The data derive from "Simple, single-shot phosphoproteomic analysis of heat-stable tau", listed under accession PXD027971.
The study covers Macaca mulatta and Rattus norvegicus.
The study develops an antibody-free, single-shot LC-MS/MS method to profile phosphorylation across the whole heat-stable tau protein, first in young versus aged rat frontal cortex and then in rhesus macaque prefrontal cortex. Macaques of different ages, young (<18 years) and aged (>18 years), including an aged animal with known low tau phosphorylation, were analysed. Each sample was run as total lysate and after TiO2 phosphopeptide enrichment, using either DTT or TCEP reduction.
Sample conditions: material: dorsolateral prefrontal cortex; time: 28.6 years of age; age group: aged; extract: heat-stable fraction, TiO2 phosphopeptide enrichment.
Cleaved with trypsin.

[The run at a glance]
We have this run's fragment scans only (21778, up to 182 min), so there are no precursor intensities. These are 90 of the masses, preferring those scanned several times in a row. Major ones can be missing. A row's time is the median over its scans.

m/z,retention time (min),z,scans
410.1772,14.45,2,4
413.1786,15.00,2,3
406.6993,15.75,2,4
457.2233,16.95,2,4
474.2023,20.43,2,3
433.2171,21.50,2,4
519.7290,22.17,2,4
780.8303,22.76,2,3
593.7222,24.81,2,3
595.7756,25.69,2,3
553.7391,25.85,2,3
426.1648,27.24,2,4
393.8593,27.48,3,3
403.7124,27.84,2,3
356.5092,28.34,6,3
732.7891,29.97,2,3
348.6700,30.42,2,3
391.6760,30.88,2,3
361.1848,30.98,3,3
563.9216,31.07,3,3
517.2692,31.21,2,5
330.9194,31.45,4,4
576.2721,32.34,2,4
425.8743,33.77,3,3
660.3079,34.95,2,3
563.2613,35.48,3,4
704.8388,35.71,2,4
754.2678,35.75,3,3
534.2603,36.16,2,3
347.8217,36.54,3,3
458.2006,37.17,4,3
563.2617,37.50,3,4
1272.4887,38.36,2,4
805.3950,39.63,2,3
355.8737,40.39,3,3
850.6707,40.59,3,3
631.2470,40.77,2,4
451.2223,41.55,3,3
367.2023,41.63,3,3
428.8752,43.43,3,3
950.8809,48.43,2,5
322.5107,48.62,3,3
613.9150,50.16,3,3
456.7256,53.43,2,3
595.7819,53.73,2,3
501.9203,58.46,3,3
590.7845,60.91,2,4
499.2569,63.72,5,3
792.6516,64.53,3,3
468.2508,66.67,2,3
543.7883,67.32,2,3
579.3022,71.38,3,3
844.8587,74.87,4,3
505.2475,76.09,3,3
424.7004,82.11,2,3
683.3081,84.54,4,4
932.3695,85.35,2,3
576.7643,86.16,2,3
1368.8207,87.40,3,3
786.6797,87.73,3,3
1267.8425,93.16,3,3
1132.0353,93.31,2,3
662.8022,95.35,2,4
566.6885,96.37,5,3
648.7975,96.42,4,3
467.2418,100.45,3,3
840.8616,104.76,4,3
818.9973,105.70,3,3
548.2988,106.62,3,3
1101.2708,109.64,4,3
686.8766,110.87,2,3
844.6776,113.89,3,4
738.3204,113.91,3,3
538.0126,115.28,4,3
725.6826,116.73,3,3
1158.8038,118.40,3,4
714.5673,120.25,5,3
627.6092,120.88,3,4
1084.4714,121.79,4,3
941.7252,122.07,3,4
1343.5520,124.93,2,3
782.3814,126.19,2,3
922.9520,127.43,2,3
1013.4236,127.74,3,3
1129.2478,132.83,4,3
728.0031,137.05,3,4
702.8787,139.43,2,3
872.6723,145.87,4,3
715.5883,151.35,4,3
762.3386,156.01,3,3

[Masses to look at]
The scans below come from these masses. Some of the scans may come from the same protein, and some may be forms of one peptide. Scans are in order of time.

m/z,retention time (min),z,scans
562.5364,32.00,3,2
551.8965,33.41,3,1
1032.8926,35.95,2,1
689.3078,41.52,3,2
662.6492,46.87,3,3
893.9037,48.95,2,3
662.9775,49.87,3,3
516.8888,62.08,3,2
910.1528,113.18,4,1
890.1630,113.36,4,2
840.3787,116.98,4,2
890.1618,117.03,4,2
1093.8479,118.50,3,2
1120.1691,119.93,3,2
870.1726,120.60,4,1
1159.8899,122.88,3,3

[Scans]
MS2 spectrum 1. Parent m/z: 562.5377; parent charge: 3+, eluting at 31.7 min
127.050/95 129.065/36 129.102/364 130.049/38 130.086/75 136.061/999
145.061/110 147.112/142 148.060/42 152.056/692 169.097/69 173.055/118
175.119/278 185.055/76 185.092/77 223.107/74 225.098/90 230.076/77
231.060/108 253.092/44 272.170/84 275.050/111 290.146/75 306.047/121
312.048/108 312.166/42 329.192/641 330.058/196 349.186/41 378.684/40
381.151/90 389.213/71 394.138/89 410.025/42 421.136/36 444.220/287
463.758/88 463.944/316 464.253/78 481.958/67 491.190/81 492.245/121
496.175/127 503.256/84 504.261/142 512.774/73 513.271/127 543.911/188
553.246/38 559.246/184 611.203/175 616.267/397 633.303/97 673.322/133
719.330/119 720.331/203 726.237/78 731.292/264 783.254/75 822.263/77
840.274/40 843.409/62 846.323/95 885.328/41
Top hit: N(deam)HGADDDGGDDGDDGPR
Match probability: 98%
From: SPARC-like protein 1 (SPARCL1, F6R2E7)
Labelled peaks: y3 = 329.192; y6 = 616.267; y4 = 444.220; y1 = 175.119; y7 = 731.292; y5 = 559.246; b6 = 611.203; b5 = 496.175; b2++ = 127.050; y8 = 846.323; a2 = 225.098; b4 = 381.151; y2 = 272.170; b7 = 726.237; int. DGG = 230.076; b9-H2O = 822.263; b8 = 783.254; b2 = 253.092; y3-NH3 = 312.166; y9-H2O = 885.328; b9 = 840.274

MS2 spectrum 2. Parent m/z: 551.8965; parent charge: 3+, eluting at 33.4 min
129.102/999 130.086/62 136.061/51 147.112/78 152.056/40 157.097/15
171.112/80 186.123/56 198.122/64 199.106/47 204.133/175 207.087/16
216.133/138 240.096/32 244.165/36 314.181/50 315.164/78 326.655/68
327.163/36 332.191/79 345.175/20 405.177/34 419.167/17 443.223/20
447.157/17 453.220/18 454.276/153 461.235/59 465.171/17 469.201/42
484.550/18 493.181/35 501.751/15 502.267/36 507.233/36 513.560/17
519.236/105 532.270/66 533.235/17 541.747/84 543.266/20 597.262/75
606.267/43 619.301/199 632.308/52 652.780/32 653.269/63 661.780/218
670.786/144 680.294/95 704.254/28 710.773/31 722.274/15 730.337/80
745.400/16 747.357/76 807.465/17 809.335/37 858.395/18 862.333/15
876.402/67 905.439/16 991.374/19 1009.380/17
Top hit: SKEES(ph)HEQSAEQGK
Match probability: 99%
From: SPARC-like protein 1 (SPARCL1, F6R2E7)
Labelled peaks: y1-H2O = 129.102; y6 = 619.301; y2 = 204.133; y12-H3PO4++ = 670.786; b2 = 216.133; precursor-H3PO4+++ = 519.236; b6-H3PO4 = 680.294; y10-H3PO4++ = 541.747; y7-NH3 = 730.337; y3 = 332.191; y3-NH3 = 315.164; y1 = 147.112; y7 = 747.357; y8 = 876.402; y5 = 532.270; b2-H2O = 198.122; y1-NH3 = 130.086; y4 = 461.235; y2-H2O = 186.123; y3-H2O = 314.181; b2-NH3 = 199.106; y11-H3PO4++ = 606.267; b8-H3PO4++ = 469.201; b7-H3PO4 = 809.335; b3-H2O = 327.163; y9++ = 507.233; b7-H3PO4++ = 405.177; y12-H2O++ = 710.773; b3 = 345.175; y4-H2O = 443.223; y8-H2O = 858.395

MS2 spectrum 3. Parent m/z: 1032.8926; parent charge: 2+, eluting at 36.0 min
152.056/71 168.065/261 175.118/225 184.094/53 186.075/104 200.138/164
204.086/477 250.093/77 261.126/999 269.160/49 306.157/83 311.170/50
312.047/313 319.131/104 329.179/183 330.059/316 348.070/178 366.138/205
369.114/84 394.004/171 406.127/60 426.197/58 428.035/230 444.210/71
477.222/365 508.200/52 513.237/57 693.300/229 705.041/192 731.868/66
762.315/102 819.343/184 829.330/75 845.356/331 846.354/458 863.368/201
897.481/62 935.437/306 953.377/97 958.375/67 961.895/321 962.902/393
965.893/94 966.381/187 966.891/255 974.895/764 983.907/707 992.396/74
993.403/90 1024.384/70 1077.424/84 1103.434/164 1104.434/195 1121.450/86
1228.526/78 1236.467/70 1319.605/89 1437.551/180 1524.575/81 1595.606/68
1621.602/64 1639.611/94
Top hit: KAENSSNDEETS(ph)SEGNMR
Match probability: 90%
From: SPARC-like protein 1 (SPARCL1, F6R2E7)
Labelled peaks: precursor-H3PO4++ = 983.907; b8 = 846.354; y4 = 477.222; y6 = 693.300; y1 = 175.118; y8-H3PO4 = 863.368; b10 = 1104.434; b3 = 329.179; y13-H3PO4 = 1437.551; b2 = 200.138; y7-H3PO4 = 762.315; y9-H3PO4 M+1 = 993.403; y10-H3PO4 = 1121.450; y2 = 306.157; y14-H3PO4 = 1524.575; b8-NH3 = 829.330; y9-H3PO4 = 992.396; precursor-NH3++ = 1024.384; y11-H3PO4 = 1236.467; b9-NH3 = 958.375; b4-NH3 = 426.197; b3-H2O = 311.170

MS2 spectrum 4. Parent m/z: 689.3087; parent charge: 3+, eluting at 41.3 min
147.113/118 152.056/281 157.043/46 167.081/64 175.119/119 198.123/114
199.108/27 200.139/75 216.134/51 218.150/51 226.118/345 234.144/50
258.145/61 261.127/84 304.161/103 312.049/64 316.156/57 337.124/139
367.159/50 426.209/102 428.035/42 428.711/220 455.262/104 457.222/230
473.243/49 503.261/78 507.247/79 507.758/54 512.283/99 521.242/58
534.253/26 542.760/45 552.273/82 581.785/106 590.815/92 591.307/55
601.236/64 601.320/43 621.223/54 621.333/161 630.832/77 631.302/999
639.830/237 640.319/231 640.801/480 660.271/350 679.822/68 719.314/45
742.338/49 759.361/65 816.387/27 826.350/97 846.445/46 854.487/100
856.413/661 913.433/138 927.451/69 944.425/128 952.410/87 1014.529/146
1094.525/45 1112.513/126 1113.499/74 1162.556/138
Top hit: AKTQT(ph)PPAS(ph)PAPQPTEER
Match probability: 75%
Could also be: AKT(ph)QTPPAS(ph)PAPQPTEER 10%; something else 15%
Localization is not certain.
From: Src substrate cortactin (CTTN, A0A1D5RDP4)
Labelled peaks for the first candidate: y5 = 631.302; y7 = 856.413; y7++ = 428.711; b9-H3PO4 = 944.425; b11-H3PO4 = 1112.513; y1 = 175.119; y2 = 304.161; b5-H3PO4 = 512.283; b2 = 200.139; y8 = 927.451; y6 = 759.361; int. PPAS(ph)PA = 601.236; b10-H3PO4++ = 521.242; y5++ = 316.156; y6-NH3 = 742.338; y4 = 534.253

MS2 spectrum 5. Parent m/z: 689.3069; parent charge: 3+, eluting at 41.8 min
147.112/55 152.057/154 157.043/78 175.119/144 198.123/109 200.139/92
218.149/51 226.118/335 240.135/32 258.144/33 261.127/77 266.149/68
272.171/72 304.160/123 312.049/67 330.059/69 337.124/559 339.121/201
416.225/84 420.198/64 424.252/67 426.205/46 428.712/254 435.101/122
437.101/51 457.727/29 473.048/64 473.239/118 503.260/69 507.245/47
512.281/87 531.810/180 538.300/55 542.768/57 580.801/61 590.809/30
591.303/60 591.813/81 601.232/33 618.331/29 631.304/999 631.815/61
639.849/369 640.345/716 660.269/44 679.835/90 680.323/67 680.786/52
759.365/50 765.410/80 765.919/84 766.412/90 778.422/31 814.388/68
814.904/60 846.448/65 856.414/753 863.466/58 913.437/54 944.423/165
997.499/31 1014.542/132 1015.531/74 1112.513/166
Top hit: AKTQT(ph)PPAS(ph)PAPQPTEER
Match probability: 80%
Could also be: AKT(ph)QTPPAS(ph)PAPQPTEER 5%
Localization is not certain.
From: Src substrate cortactin (CTTN, A0A1D5RDP4)
Labelled peaks for the first candidate: y5 = 631.304; y7 = 856.414; y7++ = 428.712; b11-H3PO4 = 1112.513; b9-H3PO4 = 944.423; y1 = 175.119; y2 = 304.160; b2 = 200.139; y13-H3PO4++ = 679.835; b5-H3PO4 = 512.281; int. PPA = 266.149; y7-NH3++ = 420.198; y6 = 759.365

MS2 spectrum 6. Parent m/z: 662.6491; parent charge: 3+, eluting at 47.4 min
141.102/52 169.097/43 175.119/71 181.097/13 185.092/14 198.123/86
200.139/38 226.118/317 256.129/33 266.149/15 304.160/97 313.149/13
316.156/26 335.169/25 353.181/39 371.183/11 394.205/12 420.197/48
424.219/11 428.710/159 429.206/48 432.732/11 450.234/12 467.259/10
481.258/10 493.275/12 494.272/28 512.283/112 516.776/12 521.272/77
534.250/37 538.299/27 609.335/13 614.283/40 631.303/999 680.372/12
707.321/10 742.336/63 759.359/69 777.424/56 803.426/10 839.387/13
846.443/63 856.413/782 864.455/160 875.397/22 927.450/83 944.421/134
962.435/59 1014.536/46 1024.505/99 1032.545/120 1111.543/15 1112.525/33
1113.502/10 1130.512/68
Top hit: AKTQT(ph)PPASPAPQPTEER
Match probability: 85%
Could also be: AKT(ph)QTPPASPAPQPTEER 10%
Localization is not certain.
From: Src substrate cortactin (CTTN, A0A1D5RDP4)
Labelled peaks for the first candidate: y5 = 631.303; y7 = 856.413; int. PQ = 226.118; b9-H3PO4 = 864.455; y7++ = 428.710; b9-H2O = 944.421; b11-H3PO4 = 1032.545; b5-H3PO4 = 512.283; y9 = 1024.505; y2 = 304.160; int. PQ-CO = 198.123; y8 = 927.450; int. PPASPA = 521.272; y1 = 175.119; y6 = 759.359; b11 = 1130.512; y6-NH3 = 742.336; b9 = 962.435; b8-H3PO4 = 777.424; int. PA-CO = 141.102; y7-NH3++ = 420.197; int. PA = 169.097; b12++ = 614.283; int. PPAS = 353.181; b2 = 200.139; y4 = 534.250; int. PAS = 256.129; b11-H2O = 1112.525; y5++ = 316.156; b8 = 875.397; int. PPA = 266.149; y10 = 1111.543; int. SP = 185.092; b6-H3PO4 = 609.335; y7-NH3 = 839.387; b11-H3PO4++ = 516.776; int. PAPQ = 394.205; int. PPASP = 450.234; int. PQPT = 424.219; y6-H2O++ = 371.183; b9-H3PO4++ = 432.732; b11-NH3 = 1113.502; b6 = 707.321; b10-H3PO4++ = 481.258

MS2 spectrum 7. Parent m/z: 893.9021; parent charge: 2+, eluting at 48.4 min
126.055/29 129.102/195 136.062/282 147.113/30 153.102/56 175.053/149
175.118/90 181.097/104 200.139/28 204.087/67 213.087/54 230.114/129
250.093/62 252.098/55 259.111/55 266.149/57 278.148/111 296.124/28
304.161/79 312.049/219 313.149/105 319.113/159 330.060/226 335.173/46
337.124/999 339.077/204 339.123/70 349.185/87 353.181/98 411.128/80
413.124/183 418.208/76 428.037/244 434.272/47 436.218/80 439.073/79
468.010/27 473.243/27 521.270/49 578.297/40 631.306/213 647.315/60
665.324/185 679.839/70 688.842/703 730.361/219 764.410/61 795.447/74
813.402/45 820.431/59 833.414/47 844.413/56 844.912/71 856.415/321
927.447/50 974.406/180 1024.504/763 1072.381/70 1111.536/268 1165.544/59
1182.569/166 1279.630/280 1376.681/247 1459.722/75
Relative to scan 6, the neutral mass is about 199.14 Da lighter. The peaks in common include scan 6's y1, y2, y5, y7, y8, y9 and y10.
Top hit: TQT(ph)PPASPAPQPTEER
Match probability: 99%
From: Src substrate cortactin (CTTN, A0A1D5RDP4)
Labelled peaks: y9 = 1024.504; y13++ = 688.842; y7 = 856.415; y12 = 1279.630; y10 = 1111.536; y13 = 1376.681; y14-H3PO4++ = 730.361; y5 = 631.306; b7-H3PO4 = 665.324; y11 = 1182.569; b2 = 230.114; b3-H3PO4 = 313.149; int. PPAS = 353.181; y1 = 175.118; b3 = 411.128; y2 = 304.161; y14-H3PO4 = 1459.722; precursor-H3PO4++ = 844.912; y13-H2O++ = 679.839; y11-NH3 = 1165.544; int. PPA = 266.149; b2-NH3 = 213.087; y8 = 927.447; int. PPASPA = 521.270; b9-H3PO4 = 833.414; b6-H3PO4 = 578.297

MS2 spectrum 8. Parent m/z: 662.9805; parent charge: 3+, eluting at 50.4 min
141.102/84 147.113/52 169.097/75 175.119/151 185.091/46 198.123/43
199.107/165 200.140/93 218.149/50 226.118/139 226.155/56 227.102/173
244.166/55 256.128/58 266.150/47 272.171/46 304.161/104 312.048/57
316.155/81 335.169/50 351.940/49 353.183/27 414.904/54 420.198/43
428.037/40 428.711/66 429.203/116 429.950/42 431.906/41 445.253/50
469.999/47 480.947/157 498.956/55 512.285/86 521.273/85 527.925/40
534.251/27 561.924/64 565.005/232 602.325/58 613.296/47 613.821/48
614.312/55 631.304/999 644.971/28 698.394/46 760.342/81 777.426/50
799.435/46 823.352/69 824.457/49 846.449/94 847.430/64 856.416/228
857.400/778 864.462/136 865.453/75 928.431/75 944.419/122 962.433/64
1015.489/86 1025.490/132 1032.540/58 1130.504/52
Against scan 6, this peptide measures about 0.99 Da heavier. Recurring here: that scan's b2, b9, y1, y2, y4, y5 and y5++. Shifted by that mass, divided by the ion's charge: scan 6's y6 to 760.342, y7 to 857.400, y7++ to 429.203, y8 to 928.431, y9 to 1025.490.
Top hit: AKTQTPPAS(ph)PAPQ(deam)PTEER
Match probability: 80%
Could also be: AKTQT(ph)PPASPAPQPTEER selected as M+1 10%
From: Src substrate cortactin (CTTN, A0A1D5RDP4)
Labelled peaks for the first candidate: y5 = 631.304; y7 = 857.400; int. PQ(deam) = 227.102; int. TP = 199.107; y1 = 175.119; b9-H3PO4 = 864.462; y9 = 1025.490; b9-H2O = 944.419; y7++ = 429.203; y2 = 304.161; b2 = 200.140; b5-H2O = 512.285; int. PA-CO = 141.102; y5++ = 316.155; y6 = 760.342; y8 = 928.431; int. PA = 169.097; b9 = 962.433; b11-H3PO4 = 1032.540; b8-H2O = 777.426; int. PPA = 266.150; y5-H2O = 613.296; y7-H2O++ = 420.198; y4 = 534.251

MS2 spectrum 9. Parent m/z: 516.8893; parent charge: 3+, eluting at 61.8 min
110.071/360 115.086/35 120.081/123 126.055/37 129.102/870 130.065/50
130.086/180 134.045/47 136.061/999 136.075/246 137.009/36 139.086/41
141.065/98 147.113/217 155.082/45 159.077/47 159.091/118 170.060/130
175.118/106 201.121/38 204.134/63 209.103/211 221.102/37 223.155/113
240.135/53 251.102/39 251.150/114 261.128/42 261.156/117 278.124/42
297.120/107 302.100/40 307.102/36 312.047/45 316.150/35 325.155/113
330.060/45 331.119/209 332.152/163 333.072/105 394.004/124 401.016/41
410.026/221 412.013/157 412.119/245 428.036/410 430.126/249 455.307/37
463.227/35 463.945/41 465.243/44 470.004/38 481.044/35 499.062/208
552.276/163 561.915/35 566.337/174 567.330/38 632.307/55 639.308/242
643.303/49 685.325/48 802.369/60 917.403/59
Top hit: HAS(ph)QKDYSSGFGGK
Match probability: 99%
From: Src substrate cortactin (CTTN, A0A1D5RDP4)
Labelled peaks: y1-H2O = 129.102; immonium H = 110.071; immonium Y = 136.075; y7 = 639.308; y1 = 147.113; b2 = 209.103; y1-NH3 = 130.086; y6 = 552.276; immonium F = 120.081; y3 = 261.156; b6-H3PO4++ = 325.155; y2 = 204.134; y8 = 802.369; y9 = 917.403; y5 = 465.243; b3-H3PO4 = 278.124

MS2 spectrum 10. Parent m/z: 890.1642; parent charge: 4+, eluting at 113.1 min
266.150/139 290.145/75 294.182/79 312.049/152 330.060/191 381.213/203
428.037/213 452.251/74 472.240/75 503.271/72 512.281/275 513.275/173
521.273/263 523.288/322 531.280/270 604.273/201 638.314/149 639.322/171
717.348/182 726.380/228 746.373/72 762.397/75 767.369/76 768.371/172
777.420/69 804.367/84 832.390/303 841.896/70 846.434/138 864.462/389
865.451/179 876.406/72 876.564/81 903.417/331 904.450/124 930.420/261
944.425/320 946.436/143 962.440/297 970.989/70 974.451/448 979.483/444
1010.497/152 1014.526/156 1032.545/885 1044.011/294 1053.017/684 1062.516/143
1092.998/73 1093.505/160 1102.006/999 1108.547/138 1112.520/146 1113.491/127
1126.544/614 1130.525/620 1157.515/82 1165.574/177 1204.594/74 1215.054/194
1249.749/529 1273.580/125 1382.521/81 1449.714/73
Compared with scan 6, the neutral mass is about 1571.70 Da heavier. Shared peaks include that scan's b9 and b11. Shifted by that mass, divided by the ion's charge: scan 6's y5++ to 1102.006 (y19++ here).
Top hit: AKTQT(ph)PPASPAPQPTEERLPSS(ph)PVYEDAASFK
Match probability: 65%
Could also be: AKTQT(ph)PPASPAPQPTEERLPS(ph)SPVYEDAASFK 15%; AKT(ph)QTPPASPAPQPTEERLPSS(ph)PVYEDAASFK 5%; something else 15%
Localization is not certain.
From: Src substrate cortactin (CTTN, A0A1D5RDP4)
Labelled peaks for the first candidate: y19++ = 1102.006; b11-H3PO4 = 1032.545; y19-H3PO4++ = 1053.017; b11 = 1130.525; y10 = 1126.544; b9-H3PO4 = 864.462; y5 = 523.288; b9-H2O = 944.425; b9 = 962.440; b5-H3PO4 = 512.281; int. PPASPA = 521.273; y8 = 930.420; int. PTEERL = 726.380; y3 = 381.213; y21-H3PO4++ = 1165.574; b15-H2O++ = 768.371; y19-H2O++ M+1 = 1093.505; y6 = 638.314; b11-H2O = 1112.520; int. PPA = 266.150; b11-NH3 = 1113.491; b7 = 804.367; y20-NH3++ = 1157.515; y2 = 294.182; y4 = 452.251; y19-H2O++ = 1092.998; b16++ = 841.896; b8-H3PO4 = 777.420

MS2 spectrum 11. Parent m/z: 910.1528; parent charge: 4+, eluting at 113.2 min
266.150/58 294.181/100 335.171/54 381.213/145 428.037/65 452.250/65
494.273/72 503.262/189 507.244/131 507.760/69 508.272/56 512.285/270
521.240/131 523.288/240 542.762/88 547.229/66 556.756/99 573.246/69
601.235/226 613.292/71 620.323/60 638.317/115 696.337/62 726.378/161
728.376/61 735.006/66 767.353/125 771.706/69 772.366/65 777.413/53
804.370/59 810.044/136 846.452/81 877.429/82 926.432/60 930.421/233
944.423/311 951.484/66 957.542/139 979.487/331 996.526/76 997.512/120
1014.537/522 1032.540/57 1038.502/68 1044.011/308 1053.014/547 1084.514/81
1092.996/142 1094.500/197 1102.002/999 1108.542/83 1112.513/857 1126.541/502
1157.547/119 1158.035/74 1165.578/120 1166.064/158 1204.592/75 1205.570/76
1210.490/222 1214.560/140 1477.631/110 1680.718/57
Top hit: AKTQT(ph)PPAS(ph)PAPQPTEERLPSS(ph)PVYEDAASFK
Match probability: 70%
Could also be: AKTQT(ph)PPAS(ph)PAPQPTEERLPS(ph)SPVYEDAASFK 15%; AKT(ph)QTPPAS(ph)PAPQPTEERLPSS(ph)PVYEDAASFK 10%
Localization is not certain.
From: Src substrate cortactin (CTTN, A0A1D5RDP4)
Labelled peaks for the first candidate: y19++ = 1102.002; b11-H3PO4 = 1112.513; y19-H3PO4++ = 1053.014; y10 = 1126.541; b9-H3PO4 = 944.423; b5-H3PO4 = 512.285; y5 = 523.288; y8 = 930.421; int. PPAS(ph)PA = 601.235; b11 = 1210.490; int. PTEERL = 726.378; y3 = 381.213; y19-H2O++ = 1092.996; y21++ = 1214.560; y21+++ = 810.044; b10-H3PO4++ = 521.240; y7 = 767.353; y21-H3PO4++ = 1165.578; y6 = 638.317; y13 = 1477.631; y2 = 294.181; b11-H3PO4++ = 556.756; y10-H2O = 1108.542; int. PTEER = 613.292; y19+++ = 735.006; y4 = 452.250; b7 = 804.370; int. PPA = 266.150

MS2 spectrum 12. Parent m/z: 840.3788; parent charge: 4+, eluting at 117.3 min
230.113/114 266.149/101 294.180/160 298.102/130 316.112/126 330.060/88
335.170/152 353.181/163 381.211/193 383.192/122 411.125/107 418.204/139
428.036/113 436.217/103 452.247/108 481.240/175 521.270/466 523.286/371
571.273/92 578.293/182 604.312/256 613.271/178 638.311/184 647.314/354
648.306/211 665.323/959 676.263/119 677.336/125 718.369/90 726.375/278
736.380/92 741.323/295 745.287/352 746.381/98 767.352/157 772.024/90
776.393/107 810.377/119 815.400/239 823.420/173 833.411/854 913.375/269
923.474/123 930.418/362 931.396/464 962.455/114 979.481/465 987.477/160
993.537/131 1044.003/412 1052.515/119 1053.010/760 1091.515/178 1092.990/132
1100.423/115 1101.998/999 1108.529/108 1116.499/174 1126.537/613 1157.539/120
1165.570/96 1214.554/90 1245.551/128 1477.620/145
Top hit: TQT(ph)PPASPAPQPTEERLPSS(ph)PVYEDAASFK
Match probability: 80%
Could also be: TQT(ph)PPASPAPQPTEERLPS(ph)SPVYEDAASFK 15%
Localization is not certain.
From: Src substrate cortactin (CTTN, A0A1D5RDP4)
Labelled peaks for the first candidate: y19++ = 1101.998; b7-H3PO4 = 665.323; b9-H3PO4 = 833.411; y19-H3PO4++ = 1053.010; y10 = 1126.537; int. PPASPA = 521.270; b9 = 931.396; y5 = 523.286; y8 = 930.418; b7-H2O = 745.287; int. PTEERL = 726.375; b9-H2O = 913.375; y3 = 381.211; y6 = 638.311; b6-H3PO4 = 578.293; int. PPAS = 353.181; y2 = 294.180; y7 = 767.352; y13 = 1477.620; y19-H2O++ = 1092.990; int. EDA-H2O = 298.102; int. EDA = 316.112; b6 = 676.263; b2 = 230.113; y4 = 452.247; y10-H2O = 1108.529; b3 = 411.125; int. PPA = 266.149; y21-H3PO4++ = 1165.570; y21++ = 1214.554

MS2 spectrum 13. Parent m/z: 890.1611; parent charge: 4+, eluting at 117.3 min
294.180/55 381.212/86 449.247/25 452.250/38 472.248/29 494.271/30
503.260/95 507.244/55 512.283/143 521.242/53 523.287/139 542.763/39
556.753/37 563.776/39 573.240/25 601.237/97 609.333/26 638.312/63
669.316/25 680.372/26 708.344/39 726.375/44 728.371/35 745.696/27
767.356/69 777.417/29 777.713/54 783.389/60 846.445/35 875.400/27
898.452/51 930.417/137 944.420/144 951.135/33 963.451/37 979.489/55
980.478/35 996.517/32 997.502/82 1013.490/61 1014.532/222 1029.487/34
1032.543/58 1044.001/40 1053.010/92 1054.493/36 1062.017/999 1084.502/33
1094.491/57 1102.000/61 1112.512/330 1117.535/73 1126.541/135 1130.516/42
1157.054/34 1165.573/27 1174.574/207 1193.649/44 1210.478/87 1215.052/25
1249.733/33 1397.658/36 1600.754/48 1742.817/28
Top hit: AKTQT(ph)PPAS(ph)PAPQPTEERLPSSPVYEDAASFK
Match probability: 80%
Could also be: AKT(ph)QTPPAS(ph)PAPQPTEERLPSSPVYEDAASFK 15%
Localization is not certain.
From: Src substrate cortactin (CTTN, A0A1D5RDP4)
Labelled peaks for the first candidate: y19++ = 1062.017; b11-H3PO4 = 1112.512; y21++ = 1174.574; b9-H3PO4 = 944.420; b5-H3PO4 = 512.283; y5 = 523.287; y8 = 930.417; y10 = 1126.541; int. PPAS(ph)PA = 601.237; y19-H2O++ = 1053.010; b11 = 1210.478; y3 = 381.212; y20-NH3++ = 1117.535; y7 = 767.356; y6 = 638.312; y18++ = 1013.490; y21+++ = 783.389; y2 = 294.180; b10-H3PO4++ = 521.242; y16++ = 898.452; int. PTEERL = 726.375; y19+++ = 708.344; y10++ = 563.776; y4 = 452.250; y13 = 1397.658; y9 = 1029.487; b8-H3PO4 = 777.417; b8 = 875.400; y21-H2O++ = 1165.573; b6-H3PO4 = 609.333; b13-H3PO4++ = 669.316

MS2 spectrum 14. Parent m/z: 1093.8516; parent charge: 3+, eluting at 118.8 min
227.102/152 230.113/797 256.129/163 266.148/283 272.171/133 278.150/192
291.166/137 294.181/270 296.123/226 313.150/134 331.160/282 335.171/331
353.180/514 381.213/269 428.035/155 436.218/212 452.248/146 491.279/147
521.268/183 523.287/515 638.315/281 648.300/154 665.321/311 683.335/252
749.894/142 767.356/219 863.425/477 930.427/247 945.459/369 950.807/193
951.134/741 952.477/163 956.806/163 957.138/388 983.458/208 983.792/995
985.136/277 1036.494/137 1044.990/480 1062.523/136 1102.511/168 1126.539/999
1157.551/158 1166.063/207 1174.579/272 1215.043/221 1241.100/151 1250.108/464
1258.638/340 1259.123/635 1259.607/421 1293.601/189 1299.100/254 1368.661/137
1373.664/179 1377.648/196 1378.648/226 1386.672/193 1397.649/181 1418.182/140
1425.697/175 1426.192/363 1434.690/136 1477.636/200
Top hit: TQTPPAS(ph)PAPQPTEERLPSSPVYEDAASFK selected as M+1
Match probability: 60%
Could also be: TQTPPASPAPQPTEERLPSS(ph)PVYEDAASFK selected as M+1 15%; TQTPPASPAPQPT(ph)EERLPSSPVYEDAASFK selected as M+1 5%; something else 20%
Localization is not certain.
From: Src substrate cortactin (CTTN, A0A1D5RDP4)
Labelled peaks for the first candidate: y10 = 1126.539; y27+++ M+1 = 983.792; b2 = 230.113; y5 = 523.287; y23-NH3++ = 1250.108; y27-H3PO4++ M+1 = 1426.192; y23++ = 1258.638; b7-H3PO4 = 665.321; int. PPA = 266.148; b3 = 331.160; y6 = 638.315; y21++ = 1174.579; y2 = 294.181; y3 = 381.213; y8 = 930.427; b25++ = 1378.648; y7 = 767.356; y27+++ = 983.458; b22-H2O++ = 1166.063; y25++ = 1377.648; y13 = 1397.649; y27-H3PO4++ = 1425.697; y4 = 452.248; b3-H2O = 313.150

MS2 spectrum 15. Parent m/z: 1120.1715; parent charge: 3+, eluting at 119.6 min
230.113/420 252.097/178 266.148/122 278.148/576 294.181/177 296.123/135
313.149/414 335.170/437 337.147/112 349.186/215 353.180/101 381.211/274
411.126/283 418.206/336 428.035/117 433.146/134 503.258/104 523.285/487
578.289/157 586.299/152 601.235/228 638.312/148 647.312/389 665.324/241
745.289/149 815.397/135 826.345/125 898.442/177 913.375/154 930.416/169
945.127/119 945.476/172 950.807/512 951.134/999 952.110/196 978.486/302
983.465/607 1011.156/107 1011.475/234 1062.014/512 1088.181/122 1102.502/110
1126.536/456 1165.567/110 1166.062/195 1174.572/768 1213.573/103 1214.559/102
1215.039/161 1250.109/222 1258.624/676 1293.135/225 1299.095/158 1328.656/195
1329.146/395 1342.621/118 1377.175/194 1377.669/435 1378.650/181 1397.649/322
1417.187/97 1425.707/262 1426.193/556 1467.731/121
Top hit: TQT(ph)PPAS(ph)PAPQPTEERLPSSPVYEDAASFK
Match probability: 95%
From: Src substrate cortactin (CTTN, A0A1D5RDP4)
Labelled peaks: y21++ = 1174.572; y23++ = 1258.624; y19++ = 1062.014; y5 = 523.285; y10 = 1126.536; y26-H3PO4++ M+1 = 1377.669; b2 = 230.113; b3-H3PO4 = 313.149; y13 = 1397.649; b3 = 411.126; y3 = 381.211; y27-H3PO4++ = 1425.707; y9-H2O = 1011.475; int. PPAS(ph)PA = 601.235; y24-H3PO4++ = 1293.135; y23-NH3++ = 1250.109; y21-H2O++ M+1 = 1166.062; y26-H3PO4++ = 1377.175; y2 = 294.181; y16++ = 898.442; y8 = 930.416; b22++ = 1215.039; b6-H3PO4 = 578.289; b9-H3PO4 = 913.375; b7-H3PO4 = 745.289; y6 = 638.312; int. PPAS(ph) = 433.146; int. PPA = 266.148; y21-H2O++ = 1165.567; y11 = 1213.573

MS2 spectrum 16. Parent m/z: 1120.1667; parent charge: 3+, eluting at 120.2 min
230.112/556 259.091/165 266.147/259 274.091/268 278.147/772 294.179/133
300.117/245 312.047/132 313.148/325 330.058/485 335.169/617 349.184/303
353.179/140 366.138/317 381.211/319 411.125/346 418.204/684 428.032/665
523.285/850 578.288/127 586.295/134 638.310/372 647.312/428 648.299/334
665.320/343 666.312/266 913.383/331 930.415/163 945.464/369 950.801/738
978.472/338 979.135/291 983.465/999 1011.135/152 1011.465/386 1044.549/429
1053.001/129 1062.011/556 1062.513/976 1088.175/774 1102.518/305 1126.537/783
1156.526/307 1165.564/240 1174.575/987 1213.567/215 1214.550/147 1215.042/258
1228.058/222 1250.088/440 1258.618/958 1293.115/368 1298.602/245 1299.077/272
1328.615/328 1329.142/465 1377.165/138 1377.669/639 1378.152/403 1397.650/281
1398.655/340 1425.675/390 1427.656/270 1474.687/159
Same precursor as scan 15. Recurring here: that scan's y6, y8, y10, y11, y13, y19++, y21++ and y23++.
Top hit: TQT(ph)PPAS(ph)PAPQPTEERLPSSPVYEDAASFK
Match probability: 50%
Could also be: TQT(ph)PPASPAPQPT(ph)EERLPSSPVYEDAASFK 40%
Localization is not certain.
From: Src substrate cortactin (CTTN, A0A1D5RDP4)
Labelled peaks for the first candidate: y21++ = 1174.575; y19++ M+1 = 1062.513; y23++ = 1258.618; y5 = 523.285; y10 = 1126.537; b2 = 230.112; y19++ = 1062.011; y23-NH3++ = 1250.088; y9-H2O = 1011.465; y6 = 638.310; y24-H3PO4++ = 1293.115; b3 = 411.125; y13 M+1 = 1398.655; b9-H3PO4 = 913.383; b3-H3PO4 = 313.148; y3 = 381.211; y13 = 1397.650; int. PPA = 266.147; b22++ = 1215.042; y21-H2O++ = 1165.564; y11 = 1213.567; y8 = 930.415; y27++ = 1474.687; y26-H3PO4++ = 1377.165; y2 = 294.179; y19-H2O++ = 1053.001; b6-H3PO4 = 578.288

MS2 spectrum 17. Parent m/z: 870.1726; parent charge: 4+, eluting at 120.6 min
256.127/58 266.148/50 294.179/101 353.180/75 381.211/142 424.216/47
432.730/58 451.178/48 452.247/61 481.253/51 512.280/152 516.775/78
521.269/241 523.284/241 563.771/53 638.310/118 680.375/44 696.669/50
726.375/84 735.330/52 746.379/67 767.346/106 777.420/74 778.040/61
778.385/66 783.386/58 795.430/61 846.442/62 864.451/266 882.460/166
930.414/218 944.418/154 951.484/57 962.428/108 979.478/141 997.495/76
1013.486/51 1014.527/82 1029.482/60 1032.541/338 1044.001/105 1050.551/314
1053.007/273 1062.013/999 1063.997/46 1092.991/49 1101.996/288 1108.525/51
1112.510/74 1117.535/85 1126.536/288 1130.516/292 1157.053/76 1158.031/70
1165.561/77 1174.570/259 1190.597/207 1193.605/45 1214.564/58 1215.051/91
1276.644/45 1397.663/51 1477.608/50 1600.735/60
Compared with scan 15, this peptide measures about 119.17 Da heavier. The peaks in common include that scan's y2, y3, y5, y6, y8, y10, y19++ and y21++.
Top hit: AKTQT(ph)PPASPAPQPTEERLPSSPVYEDAASFK
Match probability: 65%
Could also be: AKTQTPPAS(ph)PAPQPTEERLPSSPVYEDAASFK 20%; AKT(ph)QTPPASPAPQPTEERLPSSPVYEDAASFK 15%
Localization is not certain.
From: Src substrate cortactin (CTTN, A0A1D5RDP4)
Labelled peaks for the first candidate: y19++ = 1062.013; b11-H3PO4 = 1032.541; b11 = 1130.516; y10 = 1126.536; y19-H2O++ = 1053.007; b9-H3PO4 = 864.451; y21++ = 1174.570; y5 = 523.284; int. PPASPA = 521.269; y8 = 930.414; b9-H2O = 944.418; b5-H3PO4 = 512.280; y3 = 381.211; y6 = 638.310; b9 = 962.428; y7 = 767.346; y2 = 294.179; y20-NH3++ = 1117.535; int. PTEERL = 726.375; b11-H3PO4++ = 516.775; y21-H2O++ = 1165.561; int. PPAS = 353.180; b8-H3PO4 = 777.420; b11-H2O = 1112.510; y4 = 452.247; y9 = 1029.482; b9-H3PO4++ = 432.730; y21+++ = 783.386; int. PAS = 256.127; y10++ = 563.771; y18++ = 1013.486; b10-H3PO4++ = 481.253; y10-H2O = 1108.525; int. PPA = 266.148; int. PQPT = 424.216

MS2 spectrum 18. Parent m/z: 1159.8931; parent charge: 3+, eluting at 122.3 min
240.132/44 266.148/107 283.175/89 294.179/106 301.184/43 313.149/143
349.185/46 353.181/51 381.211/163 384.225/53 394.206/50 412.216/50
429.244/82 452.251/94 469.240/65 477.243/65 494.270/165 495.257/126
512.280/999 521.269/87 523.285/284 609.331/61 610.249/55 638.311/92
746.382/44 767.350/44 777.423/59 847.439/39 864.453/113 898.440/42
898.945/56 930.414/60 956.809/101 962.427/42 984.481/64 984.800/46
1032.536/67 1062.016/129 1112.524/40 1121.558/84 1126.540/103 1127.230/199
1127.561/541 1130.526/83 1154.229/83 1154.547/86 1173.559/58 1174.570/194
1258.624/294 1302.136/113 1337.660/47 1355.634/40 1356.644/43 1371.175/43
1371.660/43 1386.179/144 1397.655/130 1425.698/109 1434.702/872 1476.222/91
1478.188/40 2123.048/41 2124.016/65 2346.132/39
Compared with scan 15, this peptide measures about 119.16 Da heavier. The peaks in common include that scan's y6, y8, y10, y13, y16++, y19++, y21++ and y23++.
Top hit: AKTQT(ph)PPASPAPQPTEERLPSSPVYEDAASFK
Match probability: 99%
From: Src substrate cortactin (CTTN, A0A1D5RDP4)
Labelled peaks: b5-H3PO4 = 512.280; y27++ = 1434.702; b22-H3PO4++ = 1127.561; y23++ = 1258.624; y5 = 523.285; precursor-H3PO4+++ = 1127.230; y21++ = 1174.570; y3 = 381.211; y26++ = 1386.179; y13 = 1397.655; y19++ = 1062.016; b9-H3PO4 = 864.453; y24++ = 1302.136; y27-H2O++ = 1425.698; int. PPA = 266.148; y2 = 294.179; y10 = 1126.540; y4 = 452.251; y6 = 638.311; y28-H3PO4++ = 1476.222; b3-H2O = 283.175; int. PPASPA = 521.269; b11 = 1130.526; precursor-NH3+++ = 1154.229; b4 = 429.244; b11-H3PO4 = 1032.536; b18++ = 984.481; b6-H3PO4 = 609.331; y8 = 930.414; b8-H3PO4 = 777.423; y16++ M+1 = 898.945; b5 = 610.249; int. PPAS = 353.181; b4-NH3 = 412.216; int. PAPQ = 394.206; y25++ = 1337.660; y7 = 767.350; b3 = 301.184; b13 M+1 = 1356.644; y16++ = 898.440; b9 = 962.427; y19 = 2123.048; b13 = 1355.634; b27++ = 1478.188; b11-H2O = 1112.524

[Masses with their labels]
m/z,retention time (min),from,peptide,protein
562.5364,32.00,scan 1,N(deam)HGADDDGGDDGDDGPR,SPARCL1
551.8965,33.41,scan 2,SKEES(ph)HEQSAEQGK,SPARCL1
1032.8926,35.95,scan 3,KAENSSNDEETS(ph)SEGNMR,SPARCL1
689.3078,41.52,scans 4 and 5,AKTQT(ph)PPAS(ph)PAPQPTEER (site uncertain),CTTN
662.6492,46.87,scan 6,AKTQT(ph)PPASPAPQPTEER (site uncertain),CTTN
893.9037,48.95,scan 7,TQT(ph)PPASPAPQPTEER,CTTN
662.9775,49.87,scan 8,AKTQTPPAS(ph)PAPQ(deam)PTEER (modification uncertain),CTTN
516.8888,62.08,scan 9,HAS(ph)QKDYSSGFGGK,CTTN
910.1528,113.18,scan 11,AKTQT(ph)PPAS(ph)PAPQPTEERLPSS(ph)PVYEDAASFK (site uncertain),CTTN
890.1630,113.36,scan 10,AKTQT(ph)PPASPAPQPTEERLPSS(ph)PVYEDAASFK (site uncertain),CTTN
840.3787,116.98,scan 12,TQT(ph)PPASPAPQPTEERLPSS(ph)PVYEDAASFK (site uncertain),CTTN
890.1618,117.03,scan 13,AKTQT(ph)PPAS(ph)PAPQPTEERLPSSPVYEDAASFK (site uncertain),CTTN
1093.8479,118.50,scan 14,TQTPPAS(ph)PAPQPTEERLPSSPVYEDAASFK selected as M+1 (site uncertain),CTTN
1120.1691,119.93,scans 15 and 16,TQT(ph)PPAS(ph)PAPQPTEERLPSSPVYEDAASFK,CTTN
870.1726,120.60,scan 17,AKTQT(ph)PPASPAPQPTEERLPSSPVYEDAASFK (site uncertain),CTTN
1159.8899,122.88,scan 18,AKTQT(ph)PPASPAPQPTEERLPSSPVYEDAASFK,CTTN

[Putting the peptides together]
- Scans 1, 2 and 3: 3 peptides of SPARC-like protein 1 (SPARCL1, F6R2E7). These scans cover residues 76-89, 335-351 and 406-423 of its 673 residues.
- Scans 4, 5, 6, 7, 8, 9, 10, 11, 12, 13, 14, 15, 16, 17 and 18: 5 peptides of Src substrate cortactin (CTTN, A0A1D5RDP4). These scans cover residues 148-161 and 413-444 of its 566 residues.